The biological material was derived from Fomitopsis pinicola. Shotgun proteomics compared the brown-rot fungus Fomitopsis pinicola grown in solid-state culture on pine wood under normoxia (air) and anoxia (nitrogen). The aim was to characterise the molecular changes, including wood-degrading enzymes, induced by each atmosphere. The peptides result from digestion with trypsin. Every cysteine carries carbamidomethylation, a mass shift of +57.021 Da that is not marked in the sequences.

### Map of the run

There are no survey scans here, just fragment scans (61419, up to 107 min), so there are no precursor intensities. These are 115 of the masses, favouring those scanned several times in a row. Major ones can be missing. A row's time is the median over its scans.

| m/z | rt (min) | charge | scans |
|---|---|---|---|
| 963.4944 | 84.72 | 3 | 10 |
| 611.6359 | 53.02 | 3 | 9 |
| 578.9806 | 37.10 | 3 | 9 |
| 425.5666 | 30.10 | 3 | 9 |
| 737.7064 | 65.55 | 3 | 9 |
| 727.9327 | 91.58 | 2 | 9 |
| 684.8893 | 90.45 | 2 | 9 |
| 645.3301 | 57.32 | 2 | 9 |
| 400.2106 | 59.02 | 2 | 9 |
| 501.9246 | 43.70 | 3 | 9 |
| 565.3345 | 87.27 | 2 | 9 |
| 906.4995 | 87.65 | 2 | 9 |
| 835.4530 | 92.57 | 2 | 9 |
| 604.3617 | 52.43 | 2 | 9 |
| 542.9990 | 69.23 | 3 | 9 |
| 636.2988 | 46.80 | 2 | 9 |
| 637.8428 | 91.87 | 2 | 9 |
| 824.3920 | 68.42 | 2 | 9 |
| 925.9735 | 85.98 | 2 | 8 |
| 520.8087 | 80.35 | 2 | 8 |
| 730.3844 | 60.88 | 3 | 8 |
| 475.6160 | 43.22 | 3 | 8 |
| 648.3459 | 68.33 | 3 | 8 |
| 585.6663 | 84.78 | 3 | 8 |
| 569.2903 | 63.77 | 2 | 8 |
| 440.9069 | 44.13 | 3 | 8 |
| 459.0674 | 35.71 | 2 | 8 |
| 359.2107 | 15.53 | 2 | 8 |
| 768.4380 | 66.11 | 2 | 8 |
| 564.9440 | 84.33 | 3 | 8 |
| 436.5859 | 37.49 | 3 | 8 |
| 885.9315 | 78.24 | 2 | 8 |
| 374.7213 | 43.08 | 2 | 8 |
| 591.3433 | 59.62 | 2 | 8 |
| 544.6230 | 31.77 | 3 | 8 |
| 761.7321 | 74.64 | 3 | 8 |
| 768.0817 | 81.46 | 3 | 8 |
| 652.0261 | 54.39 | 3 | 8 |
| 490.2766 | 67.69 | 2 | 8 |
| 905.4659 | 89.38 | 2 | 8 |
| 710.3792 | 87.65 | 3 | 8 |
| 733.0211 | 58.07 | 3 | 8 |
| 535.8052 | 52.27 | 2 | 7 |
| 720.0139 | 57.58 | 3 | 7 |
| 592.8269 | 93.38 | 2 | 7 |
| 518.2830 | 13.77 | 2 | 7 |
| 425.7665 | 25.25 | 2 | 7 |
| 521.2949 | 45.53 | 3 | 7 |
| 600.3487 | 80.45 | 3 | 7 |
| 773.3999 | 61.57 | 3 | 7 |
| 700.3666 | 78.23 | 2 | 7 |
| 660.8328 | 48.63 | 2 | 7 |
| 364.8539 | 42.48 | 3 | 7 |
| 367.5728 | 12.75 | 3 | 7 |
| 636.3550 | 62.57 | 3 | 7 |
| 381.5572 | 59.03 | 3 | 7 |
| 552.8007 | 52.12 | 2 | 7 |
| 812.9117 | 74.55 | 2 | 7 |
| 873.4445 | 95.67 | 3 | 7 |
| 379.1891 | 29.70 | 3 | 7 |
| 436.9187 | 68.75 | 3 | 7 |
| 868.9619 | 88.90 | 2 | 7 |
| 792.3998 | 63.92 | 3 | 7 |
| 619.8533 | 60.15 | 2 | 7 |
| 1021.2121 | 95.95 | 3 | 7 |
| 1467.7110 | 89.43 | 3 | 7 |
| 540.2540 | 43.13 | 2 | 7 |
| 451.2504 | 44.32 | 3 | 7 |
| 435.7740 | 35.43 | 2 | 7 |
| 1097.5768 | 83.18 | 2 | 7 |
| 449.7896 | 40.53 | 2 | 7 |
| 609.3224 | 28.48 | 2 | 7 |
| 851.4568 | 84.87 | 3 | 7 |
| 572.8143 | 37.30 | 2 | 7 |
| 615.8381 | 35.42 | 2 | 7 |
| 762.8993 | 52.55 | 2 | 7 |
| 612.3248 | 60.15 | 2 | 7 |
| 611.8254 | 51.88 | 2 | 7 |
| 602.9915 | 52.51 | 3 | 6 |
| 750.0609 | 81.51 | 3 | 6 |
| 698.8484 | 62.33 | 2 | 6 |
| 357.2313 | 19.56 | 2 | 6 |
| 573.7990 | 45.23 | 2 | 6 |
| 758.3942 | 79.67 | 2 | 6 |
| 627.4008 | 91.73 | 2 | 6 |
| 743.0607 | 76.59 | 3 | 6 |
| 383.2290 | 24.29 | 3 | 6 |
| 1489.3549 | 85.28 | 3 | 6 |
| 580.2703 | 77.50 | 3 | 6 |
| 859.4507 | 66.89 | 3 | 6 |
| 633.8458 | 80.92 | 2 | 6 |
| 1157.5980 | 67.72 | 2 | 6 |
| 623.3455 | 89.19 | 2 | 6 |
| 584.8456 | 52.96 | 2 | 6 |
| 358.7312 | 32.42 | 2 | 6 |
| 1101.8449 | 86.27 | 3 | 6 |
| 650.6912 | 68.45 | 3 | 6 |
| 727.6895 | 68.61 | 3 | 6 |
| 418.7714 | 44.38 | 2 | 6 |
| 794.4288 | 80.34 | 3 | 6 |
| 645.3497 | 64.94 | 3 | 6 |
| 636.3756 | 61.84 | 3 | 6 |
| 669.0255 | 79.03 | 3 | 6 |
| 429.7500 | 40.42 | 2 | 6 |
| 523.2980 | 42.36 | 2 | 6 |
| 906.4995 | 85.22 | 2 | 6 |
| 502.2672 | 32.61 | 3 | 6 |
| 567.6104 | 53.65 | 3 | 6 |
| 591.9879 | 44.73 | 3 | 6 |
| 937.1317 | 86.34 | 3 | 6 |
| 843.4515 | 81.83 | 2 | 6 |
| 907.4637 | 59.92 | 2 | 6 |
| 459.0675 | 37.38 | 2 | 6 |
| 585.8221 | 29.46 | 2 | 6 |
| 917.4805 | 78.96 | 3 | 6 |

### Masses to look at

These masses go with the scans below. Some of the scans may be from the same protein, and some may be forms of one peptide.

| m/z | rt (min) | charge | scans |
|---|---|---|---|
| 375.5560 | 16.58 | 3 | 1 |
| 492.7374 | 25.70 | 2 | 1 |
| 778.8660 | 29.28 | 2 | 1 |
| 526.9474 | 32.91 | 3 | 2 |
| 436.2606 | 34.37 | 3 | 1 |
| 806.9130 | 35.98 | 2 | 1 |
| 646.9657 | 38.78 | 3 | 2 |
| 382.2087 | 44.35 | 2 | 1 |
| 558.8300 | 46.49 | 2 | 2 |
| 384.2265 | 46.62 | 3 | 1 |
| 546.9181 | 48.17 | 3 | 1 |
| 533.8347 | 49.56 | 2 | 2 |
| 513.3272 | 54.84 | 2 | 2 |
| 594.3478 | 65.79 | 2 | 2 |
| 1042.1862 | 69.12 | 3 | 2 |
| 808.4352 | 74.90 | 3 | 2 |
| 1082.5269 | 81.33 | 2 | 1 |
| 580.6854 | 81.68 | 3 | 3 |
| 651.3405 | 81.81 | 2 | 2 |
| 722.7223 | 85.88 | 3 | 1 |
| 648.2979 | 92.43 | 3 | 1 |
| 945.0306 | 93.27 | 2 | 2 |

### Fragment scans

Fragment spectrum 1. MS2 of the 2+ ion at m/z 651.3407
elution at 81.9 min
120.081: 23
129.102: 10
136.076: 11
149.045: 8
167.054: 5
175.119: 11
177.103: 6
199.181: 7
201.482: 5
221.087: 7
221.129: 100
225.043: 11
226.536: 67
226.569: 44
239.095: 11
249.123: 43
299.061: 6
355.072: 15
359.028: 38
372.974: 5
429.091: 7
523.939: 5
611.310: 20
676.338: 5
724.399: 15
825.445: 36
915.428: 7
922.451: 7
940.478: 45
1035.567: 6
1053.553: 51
Hits:
* TFLDTLTTYAR: 0.99
Peaks accounted for:
120.081 → immonium F
136.076 → immonium Y
175.119 → y1
221.129 → a2
249.123 → b2
611.310 → y5
724.399 → y6
825.445 → y7
940.478 → y8
1053.553 → y9

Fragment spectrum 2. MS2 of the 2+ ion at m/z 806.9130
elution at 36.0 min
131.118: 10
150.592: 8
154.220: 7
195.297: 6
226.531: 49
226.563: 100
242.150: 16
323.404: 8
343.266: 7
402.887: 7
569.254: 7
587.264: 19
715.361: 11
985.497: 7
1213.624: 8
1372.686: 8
Hits:
* IQSADLAAQKPGEAVD: 0.90
Peaks accounted for:
242.150 → b2
569.254 → y6-H2O
587.264 → y6
715.361 → y7
985.497 → y10
1213.624 → y12

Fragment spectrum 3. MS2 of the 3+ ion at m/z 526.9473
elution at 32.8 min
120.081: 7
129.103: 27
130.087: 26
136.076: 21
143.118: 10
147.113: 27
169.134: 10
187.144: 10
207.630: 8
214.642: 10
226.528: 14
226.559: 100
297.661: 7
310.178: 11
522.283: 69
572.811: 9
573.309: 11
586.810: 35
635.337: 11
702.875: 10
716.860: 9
Hits:
* RREPYLLDEPYK: 0.90
Peaks accounted for:
129.103 → y1-H2O
130.087 → y1-NH3
136.076 → immonium Y
147.113 → y1
310.178 → y2
522.283 → b8++
586.810 → b9++
635.337 → b10++
702.875 → y11-H2O++
716.860 → b11++

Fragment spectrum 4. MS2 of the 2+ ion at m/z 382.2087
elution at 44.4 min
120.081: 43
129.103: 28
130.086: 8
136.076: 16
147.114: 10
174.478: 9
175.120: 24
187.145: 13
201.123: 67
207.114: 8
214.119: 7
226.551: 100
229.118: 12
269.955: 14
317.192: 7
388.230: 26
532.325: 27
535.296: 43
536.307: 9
Hits:
* DLFAAAR: 0.95
Peaks accounted for:
120.081 → immonium F
175.120 → y1
201.123 → a2
214.119 → int. AAA
229.118 → b2
317.192 → y3
388.230 → y4
535.296 → y5

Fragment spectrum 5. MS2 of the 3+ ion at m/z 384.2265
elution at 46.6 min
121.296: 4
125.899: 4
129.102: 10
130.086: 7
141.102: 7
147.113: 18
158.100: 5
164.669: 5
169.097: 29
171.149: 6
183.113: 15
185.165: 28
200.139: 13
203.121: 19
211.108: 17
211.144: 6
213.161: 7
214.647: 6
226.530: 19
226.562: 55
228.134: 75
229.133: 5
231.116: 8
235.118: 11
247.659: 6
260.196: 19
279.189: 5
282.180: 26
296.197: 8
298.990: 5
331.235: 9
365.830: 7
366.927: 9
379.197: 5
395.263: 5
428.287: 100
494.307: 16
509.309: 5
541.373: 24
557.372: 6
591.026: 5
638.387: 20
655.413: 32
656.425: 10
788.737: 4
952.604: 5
Hits:
* MVVIVDPHLK: 0.65
Peaks accounted for:
129.102 → y1-H2O
130.086 → y1-NH3
147.113 → y1
203.121 → a2
231.116 → b2
247.659 → y4++
260.196 → y2
494.307 → y4

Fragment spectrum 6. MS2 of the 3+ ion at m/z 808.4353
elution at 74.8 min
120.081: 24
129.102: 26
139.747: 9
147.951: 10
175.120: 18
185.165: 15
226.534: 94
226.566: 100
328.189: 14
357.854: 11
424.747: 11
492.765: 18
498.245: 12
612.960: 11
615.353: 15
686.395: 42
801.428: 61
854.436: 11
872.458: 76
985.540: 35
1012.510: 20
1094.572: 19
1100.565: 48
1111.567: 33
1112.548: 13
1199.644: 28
Hits:
* EKVGEQNQVVIVDLADANNVLR: 0.90
Peaks accounted for:
175.120 → y1
328.189 → int. IVD
498.245 → b9-NH3++
615.353 → y5
686.395 → y6
801.428 → y7
854.436 → y8-H2O
872.458 → y8
985.540 → y9
1012.510 → b9
1100.565 → y10
1111.567 → b10
1199.644 → y11

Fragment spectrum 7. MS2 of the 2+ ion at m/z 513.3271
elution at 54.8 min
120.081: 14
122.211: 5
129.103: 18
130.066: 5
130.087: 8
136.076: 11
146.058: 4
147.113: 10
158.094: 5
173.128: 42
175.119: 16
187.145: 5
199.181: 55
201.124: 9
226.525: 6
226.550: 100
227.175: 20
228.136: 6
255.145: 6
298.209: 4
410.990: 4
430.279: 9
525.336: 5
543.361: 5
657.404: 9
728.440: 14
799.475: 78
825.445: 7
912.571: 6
Hits:
* LIAANLALAR: 0.99
Peaks accounted for:
158.094 → y1-NH3
175.119 → y1
199.181 → a2
227.175 → b2
228.136 → int. NL
298.209 → b3
430.279 → y4
543.361 → y5
657.404 → y6
728.440 → y7
799.475 → y8
912.571 → y9

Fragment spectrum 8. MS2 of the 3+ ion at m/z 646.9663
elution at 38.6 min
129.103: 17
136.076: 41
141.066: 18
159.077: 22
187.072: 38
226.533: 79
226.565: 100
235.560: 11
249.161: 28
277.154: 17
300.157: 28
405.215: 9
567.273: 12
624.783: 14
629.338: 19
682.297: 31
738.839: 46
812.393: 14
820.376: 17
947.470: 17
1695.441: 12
Hits:
* GELYLDDGETFSHRDGK: 0.90
Peaks accounted for:
129.103 → y1-H2O
136.076 → immonium Y
159.077 → a2
187.072 → b2
249.161 → int. LY-CO
277.154 → int. LY
300.157 → b3
567.273 → y10++
624.783 → y11++
682.297 → y12++
738.839 → y13++
820.376 → y14++
947.470 → y8

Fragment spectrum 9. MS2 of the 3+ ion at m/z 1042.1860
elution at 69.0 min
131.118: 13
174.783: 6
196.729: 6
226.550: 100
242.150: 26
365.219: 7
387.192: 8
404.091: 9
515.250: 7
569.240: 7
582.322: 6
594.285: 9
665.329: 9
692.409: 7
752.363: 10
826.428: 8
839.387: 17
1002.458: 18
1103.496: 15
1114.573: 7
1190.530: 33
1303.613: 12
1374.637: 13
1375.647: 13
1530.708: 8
Hits:
* IQSADLAAQKPGEAVDGVALSTYSSANDFAK: 0.90
Peaks accounted for:
242.150 → b2
365.219 → y3
515.250 → b5
594.285 → y5
665.329 → y6
752.363 → y7
826.428 → b17++
839.387 → y8
1002.458 → y9
1103.496 → y10
1190.530 → y11
1303.613 → y12
1374.637 → y13
1375.647 → y13 iso1

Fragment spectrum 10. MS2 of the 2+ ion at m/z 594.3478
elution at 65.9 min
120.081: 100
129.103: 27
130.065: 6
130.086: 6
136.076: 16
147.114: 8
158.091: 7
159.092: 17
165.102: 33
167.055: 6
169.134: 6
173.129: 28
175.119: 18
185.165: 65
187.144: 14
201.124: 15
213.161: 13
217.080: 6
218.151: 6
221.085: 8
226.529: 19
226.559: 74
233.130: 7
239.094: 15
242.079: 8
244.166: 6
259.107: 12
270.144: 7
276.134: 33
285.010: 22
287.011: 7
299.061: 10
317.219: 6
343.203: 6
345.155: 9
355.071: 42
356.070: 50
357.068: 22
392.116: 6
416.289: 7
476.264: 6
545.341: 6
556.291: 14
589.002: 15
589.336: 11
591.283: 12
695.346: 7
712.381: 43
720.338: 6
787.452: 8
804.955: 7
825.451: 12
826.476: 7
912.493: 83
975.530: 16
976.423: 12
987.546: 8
Hits:
* VITDTLEVLGK: 0.90
Peaks accounted for:
129.103 → y1-H2O
130.086 → y1-NH3
147.114 → y1
185.165 → a2
213.161 → b2
317.219 → y3
416.289 → y4
975.530 → y9

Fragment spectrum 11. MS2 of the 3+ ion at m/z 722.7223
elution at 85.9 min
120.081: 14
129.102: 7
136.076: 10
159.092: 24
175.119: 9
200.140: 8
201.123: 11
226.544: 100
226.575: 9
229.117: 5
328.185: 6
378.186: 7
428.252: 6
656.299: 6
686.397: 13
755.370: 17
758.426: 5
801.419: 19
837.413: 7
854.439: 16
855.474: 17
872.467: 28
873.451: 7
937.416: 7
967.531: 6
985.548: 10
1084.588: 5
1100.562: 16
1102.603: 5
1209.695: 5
Relative to scan 6, the neutral mass is about 257.14 Da lighter. Shared peaks include scan 6's y1, y6, y7, y8, y9 and y10. Shifted by that mass: scan 6's b9 to 755.370 (b7 here), b10 to 854.439 (b8 here).
Hits:
* VGEQNQVVIVDLADANNVLR: 0.99
Peaks accounted for:
129.102 → a2
175.119 → y1
328.185 → int. IVD
656.299 → b6
686.397 → y6
755.370 → b7
801.419 → y7
837.413 → b8-NH3
854.439 → b8
872.467 → y8
967.531 → b9
985.548 → y9
1100.562 → y10

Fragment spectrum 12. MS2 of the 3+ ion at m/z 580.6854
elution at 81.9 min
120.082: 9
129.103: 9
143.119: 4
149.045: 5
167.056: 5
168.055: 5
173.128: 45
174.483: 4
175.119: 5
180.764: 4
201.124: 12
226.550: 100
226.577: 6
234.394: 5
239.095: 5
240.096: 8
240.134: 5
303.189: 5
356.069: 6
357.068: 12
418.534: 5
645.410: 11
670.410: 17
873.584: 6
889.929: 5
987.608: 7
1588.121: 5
Hits:
* TVTVPAALDKVPLFIR: 0.90
Peaks accounted for:
120.082 → immonium F
173.128 → a2
175.119 → y1
201.124 → b2
240.134 → int. PAA
645.410 → y5
670.410 → y12++
987.608 → y8

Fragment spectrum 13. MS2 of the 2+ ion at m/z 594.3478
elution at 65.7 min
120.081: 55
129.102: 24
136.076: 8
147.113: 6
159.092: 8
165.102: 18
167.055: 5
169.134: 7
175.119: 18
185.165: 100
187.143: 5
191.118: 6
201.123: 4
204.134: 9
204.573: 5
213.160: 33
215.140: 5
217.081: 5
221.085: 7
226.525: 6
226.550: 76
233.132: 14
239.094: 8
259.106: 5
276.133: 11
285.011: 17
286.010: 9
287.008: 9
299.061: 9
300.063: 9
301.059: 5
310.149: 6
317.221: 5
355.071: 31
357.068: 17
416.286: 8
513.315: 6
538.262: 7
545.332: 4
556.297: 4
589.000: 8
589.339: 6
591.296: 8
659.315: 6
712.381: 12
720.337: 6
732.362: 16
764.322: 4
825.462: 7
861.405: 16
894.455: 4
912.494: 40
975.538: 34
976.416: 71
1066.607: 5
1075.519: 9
Same precursor as scan 10 and at about the same time. Shared peaks include scan 10's b2, y1, y3, y4 and y9.
Hits:
* VITDTLEVLGK: 0.99
Peaks accounted for:
129.102 → y1-H2O
147.113 → y1
185.165 → a2
204.134 → y2
213.160 → b2
317.221 → y3
416.286 → y4
545.332 → y5
975.538 → y9

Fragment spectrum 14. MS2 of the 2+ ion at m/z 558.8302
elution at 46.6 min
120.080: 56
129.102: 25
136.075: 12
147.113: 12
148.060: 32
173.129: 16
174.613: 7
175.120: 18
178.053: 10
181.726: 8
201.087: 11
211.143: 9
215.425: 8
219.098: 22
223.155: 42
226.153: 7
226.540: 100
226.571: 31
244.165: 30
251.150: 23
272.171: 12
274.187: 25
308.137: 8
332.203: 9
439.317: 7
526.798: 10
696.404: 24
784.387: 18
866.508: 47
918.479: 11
Hits:
* HIAVPLPDVR: 0.90
Peaks accounted for:
175.120 → y1
223.155 → a2
251.150 → b2
274.187 → y2
696.404 → y6
866.508 → y8

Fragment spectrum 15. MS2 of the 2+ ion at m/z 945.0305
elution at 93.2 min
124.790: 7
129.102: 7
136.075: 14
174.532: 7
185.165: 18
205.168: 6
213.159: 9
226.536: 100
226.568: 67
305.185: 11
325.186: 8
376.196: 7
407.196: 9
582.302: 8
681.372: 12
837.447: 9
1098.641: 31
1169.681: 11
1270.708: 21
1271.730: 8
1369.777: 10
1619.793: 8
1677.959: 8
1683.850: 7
Hits:
* LVGSYVTAPLNWAVITGK: 0.90
Peaks accounted for:
129.102 → y1-H2O
136.075 → immonium Y
185.165 → a2
213.159 → b2
305.185 → y3
325.186 → int. PLN
407.196 → int. VGSY
582.302 → int. PLNWA
681.372 → int. PLNWAV
1098.641 → y10
1169.681 → y11
1270.708 → y12
1369.777 → y13

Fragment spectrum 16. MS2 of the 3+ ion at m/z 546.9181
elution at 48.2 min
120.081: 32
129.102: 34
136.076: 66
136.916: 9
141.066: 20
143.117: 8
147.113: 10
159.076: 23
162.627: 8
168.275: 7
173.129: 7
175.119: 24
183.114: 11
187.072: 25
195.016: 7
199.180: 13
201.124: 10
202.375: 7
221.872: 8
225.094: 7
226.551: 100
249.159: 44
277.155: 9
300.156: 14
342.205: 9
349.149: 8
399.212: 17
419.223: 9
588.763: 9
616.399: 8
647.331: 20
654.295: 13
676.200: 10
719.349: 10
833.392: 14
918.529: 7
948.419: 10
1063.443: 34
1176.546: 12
Against scan 8, this peptide measures about 300.14 Da lighter. Recurring here: scan 8's b2 and b3. Moved by the same mass, divided by the ion's charge: scan 8's y8 to 647.331 (y5 here), y13++ to 588.763 (y10++ here).
Hits:
* GELYLDDGETFSHR: 0.99
Peaks accounted for:
120.081 → immonium F
136.076 → immonium Y
159.076 → a2
175.119 → y1
187.072 → b2
249.159 → int. LY-CO
277.155 → int. LY
300.156 → b3
399.212 → y3
588.763 → y10++
647.331 → y5
833.392 → y7
948.419 → y8
1063.443 → y9

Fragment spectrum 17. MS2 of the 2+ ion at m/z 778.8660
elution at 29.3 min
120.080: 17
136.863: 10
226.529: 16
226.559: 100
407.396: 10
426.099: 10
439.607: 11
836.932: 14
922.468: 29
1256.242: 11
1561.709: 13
Hits:
* QTEFEPQQGTTYK: 0.60
Peaks accounted for:
120.080 → immonium F
922.468 → y8

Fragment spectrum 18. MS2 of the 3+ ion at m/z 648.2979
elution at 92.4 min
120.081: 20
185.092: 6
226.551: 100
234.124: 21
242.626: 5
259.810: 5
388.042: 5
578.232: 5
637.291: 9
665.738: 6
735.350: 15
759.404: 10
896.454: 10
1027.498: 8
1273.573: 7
Hits:
* NFPDPVDMMHDVEAIGR: 0.90
Peaks accounted for:
120.081 → immonium F
234.124 → a2
637.291 → y11++
735.350 → y13++
759.404 → y7
896.454 → y8
1027.498 → y9
1273.573 → y11

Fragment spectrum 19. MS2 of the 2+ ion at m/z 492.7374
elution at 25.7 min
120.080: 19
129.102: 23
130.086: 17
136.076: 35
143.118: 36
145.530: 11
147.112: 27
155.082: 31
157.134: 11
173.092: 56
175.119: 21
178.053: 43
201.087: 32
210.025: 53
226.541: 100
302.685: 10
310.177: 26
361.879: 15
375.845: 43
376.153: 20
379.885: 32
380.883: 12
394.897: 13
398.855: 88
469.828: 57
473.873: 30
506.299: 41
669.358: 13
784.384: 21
Hits:
* AEDYPVYK: 0.99
Peaks accounted for:
129.102 → y1-H2O
130.086 → y1-NH3
136.076 → immonium Y
147.112 → y1
173.092 → a2
201.087 → b2
310.177 → y2
376.153 → int. DYP
506.299 → y4
669.358 → y5
784.384 → y6

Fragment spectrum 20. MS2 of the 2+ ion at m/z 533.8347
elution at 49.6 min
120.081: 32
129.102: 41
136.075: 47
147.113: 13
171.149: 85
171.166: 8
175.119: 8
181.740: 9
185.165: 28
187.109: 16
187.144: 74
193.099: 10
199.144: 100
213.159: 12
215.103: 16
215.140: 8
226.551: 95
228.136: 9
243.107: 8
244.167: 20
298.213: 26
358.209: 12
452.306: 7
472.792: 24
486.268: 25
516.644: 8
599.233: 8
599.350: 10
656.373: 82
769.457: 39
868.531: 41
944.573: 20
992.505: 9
Hits:
* VVVLGLGANPK: 0.99
Peaks accounted for:
129.102 → y1-H2O
147.113 → y1
171.149 → a2
185.165 → int. VL-CO
199.144 → b2
213.159 → int. VL
228.136 → int. GLG
243.107 → int. GAN
244.167 → y2
298.213 → b3
358.209 → y3
486.268 → y5
599.350 → y6
656.373 → y7
769.457 → y8
868.531 → y9

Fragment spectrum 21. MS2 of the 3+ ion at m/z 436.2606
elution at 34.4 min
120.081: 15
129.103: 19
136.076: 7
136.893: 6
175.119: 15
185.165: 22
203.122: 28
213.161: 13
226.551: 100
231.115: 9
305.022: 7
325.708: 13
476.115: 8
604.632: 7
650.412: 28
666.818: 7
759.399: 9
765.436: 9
Hits:
* MVVIVDPHLKR: 0.90
Peaks accounted for:
175.119 → y1
203.122 → a2
231.115 → b2
325.708 → y5++
650.412 → y5
765.436 → y6

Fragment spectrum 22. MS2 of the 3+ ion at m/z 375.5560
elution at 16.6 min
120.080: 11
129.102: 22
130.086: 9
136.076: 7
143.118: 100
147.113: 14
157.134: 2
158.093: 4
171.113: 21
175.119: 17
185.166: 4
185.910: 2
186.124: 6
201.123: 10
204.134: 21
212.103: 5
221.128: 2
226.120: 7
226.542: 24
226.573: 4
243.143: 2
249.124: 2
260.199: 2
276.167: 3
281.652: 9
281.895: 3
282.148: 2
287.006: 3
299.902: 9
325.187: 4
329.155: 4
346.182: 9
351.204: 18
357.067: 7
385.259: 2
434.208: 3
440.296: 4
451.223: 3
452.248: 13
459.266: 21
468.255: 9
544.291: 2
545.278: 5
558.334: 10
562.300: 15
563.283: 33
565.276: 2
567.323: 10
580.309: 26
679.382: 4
Hits:
* GGKPQVVLNGR: 0.99
Peaks accounted for:
158.093 → y1-NH3
175.119 → y1
226.120 → b3-NH3
243.143 → b3
325.187 → b7-NH3++
329.155 → y3-NH3
346.182 → y3
451.223 → b5-NH3
459.266 → y4
468.255 → b5
558.334 → y5
567.323 → b6

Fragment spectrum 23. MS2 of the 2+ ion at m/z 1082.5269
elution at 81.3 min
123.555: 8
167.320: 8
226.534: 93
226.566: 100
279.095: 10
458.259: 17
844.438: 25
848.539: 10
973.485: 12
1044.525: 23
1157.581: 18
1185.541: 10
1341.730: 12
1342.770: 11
Hits:
* YDEAASWALIAEPTTSPDVK: 0.90
Peaks accounted for:
279.095 → b2
458.259 → y4
844.438 → y8
973.485 → y9
1044.525 → y10
1341.730 → y13

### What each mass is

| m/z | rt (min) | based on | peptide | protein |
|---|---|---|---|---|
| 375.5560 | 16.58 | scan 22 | GGKPQVVLNGR | Glucosidase II subunit alpha (S8ECS5) |
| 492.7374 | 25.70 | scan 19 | AEDYPVYK | Glucosidase II subunit alpha (S8ECS5) |
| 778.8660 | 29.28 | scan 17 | QTEFEPQQGTTYK (uncertain) | AAA+ ATPase domain-containing protein (S8G797), if the peptide is right |
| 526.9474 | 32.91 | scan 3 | RREPYLLDEPYK | Glucosidase II subunit alpha (S8ECS5) |
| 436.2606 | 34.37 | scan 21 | MVVIVDPHLKR | Glucosidase II subunit alpha (S8ECS5) |
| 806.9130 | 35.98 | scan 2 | IQSADLAAQKPGEAVD | Glucosidase II subunit alpha (S8ECS5) |
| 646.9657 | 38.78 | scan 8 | GELYLDDGETFSHRDGK | Glucosidase II subunit alpha (S8ECS5) |
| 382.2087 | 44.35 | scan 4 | DLFAAAR | AAA+ ATPase domain-containing protein (S8G797) |
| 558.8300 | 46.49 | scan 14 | HIAVPLPDVR | AAA+ ATPase domain-containing protein (S8G797) |
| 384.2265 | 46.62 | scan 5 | MVVIVDPHLK (uncertain) | Glucosidase II subunit alpha (S8ECS5), if the peptide is right |
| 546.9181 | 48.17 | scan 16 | GELYLDDGETFSHR | Glucosidase II subunit alpha (S8ECS5) |
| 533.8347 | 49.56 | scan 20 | VVVLGLGANPK | Glucosidase II subunit alpha (S8ECS5) |
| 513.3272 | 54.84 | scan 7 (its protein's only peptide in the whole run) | LIAANLALAR | PCI domain-containing protein (A0A165MQH5) (rests on one peptide) |
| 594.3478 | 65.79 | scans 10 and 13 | VITDTLEVLGK | Ca3427-like PBP 2 domain-containing protein (S8EDX5) |
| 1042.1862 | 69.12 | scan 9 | IQSADLAAQKPGEAVDGVALSTYSSANDFAK | Glucosidase II subunit alpha (S8ECS5) |
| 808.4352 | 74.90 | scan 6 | EKVGEQNQVVIVDLADANNVLR | Clathrin heavy chain (A0A165RHC5) |
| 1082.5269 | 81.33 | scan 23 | YDEAASWALIAEPTTSPDVK | Glucosidase II subunit alpha (S8ECS5) |
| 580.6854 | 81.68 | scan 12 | TVTVPAALDKVPLFIR | Glucosidase II subunit alpha (S8ECS5) |
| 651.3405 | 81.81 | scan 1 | TFLDTLTTYAR | Ca3427-like PBP 2 domain-containing protein (S8EDX5) |
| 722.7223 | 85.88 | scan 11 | VGEQNQVVIVDLADANNVLR | Clathrin heavy chain (A0A165RHC5) |
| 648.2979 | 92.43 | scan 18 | NFPDPVDMMHDVEAIGR | Glucosidase II subunit alpha (S8ECS5) |
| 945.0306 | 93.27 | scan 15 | LVGSYVTAPLNWAVITGK | Ca3427-like PBP 2 domain-containing protein (S8EDX5) |

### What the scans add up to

- Scans 1, 10, 13 and 15: 3 peptides of Ca3427-like PBP 2 domain-containing protein (FOMPIDRAFT_147903, S8EDX5, Fomitopsis schrenkii). These scans cover residues 72-89, 199-209 and 256-266 of its 291 residues.
- Scans 2, 3, 8, 9, 12, 16, 18, 19, 20, 21, 22 and 23: 12 peptides of Glucosidase II subunit alpha (FOMPIDRAFT_158335, S8ECS5, Fomitopsis schrenkii). These scans cover residues 109-128, 162-172, 426-442, 444-462, 670-681, 780-795, 832-848, 865-895 and 905-915 of its 964 residues. Scan 5 may belong here too.
- Scans 4 and 14: 2 peptides of AAA+ ATPase domain-containing protein (FOMPIDRAFT_1021144, S8G797, Fomitopsis schrenkii). These scans cover residues 408-414 and 486-495 of its 777 residues. Scan 17 may belong here too.
- Scans 6 and 11: 2 peptides of Clathrin heavy chain (DAEQUDRAFT_724880, A0A165RHC5, Daedalea quercina). These scans cover residues 42-63 of its 1686 residues.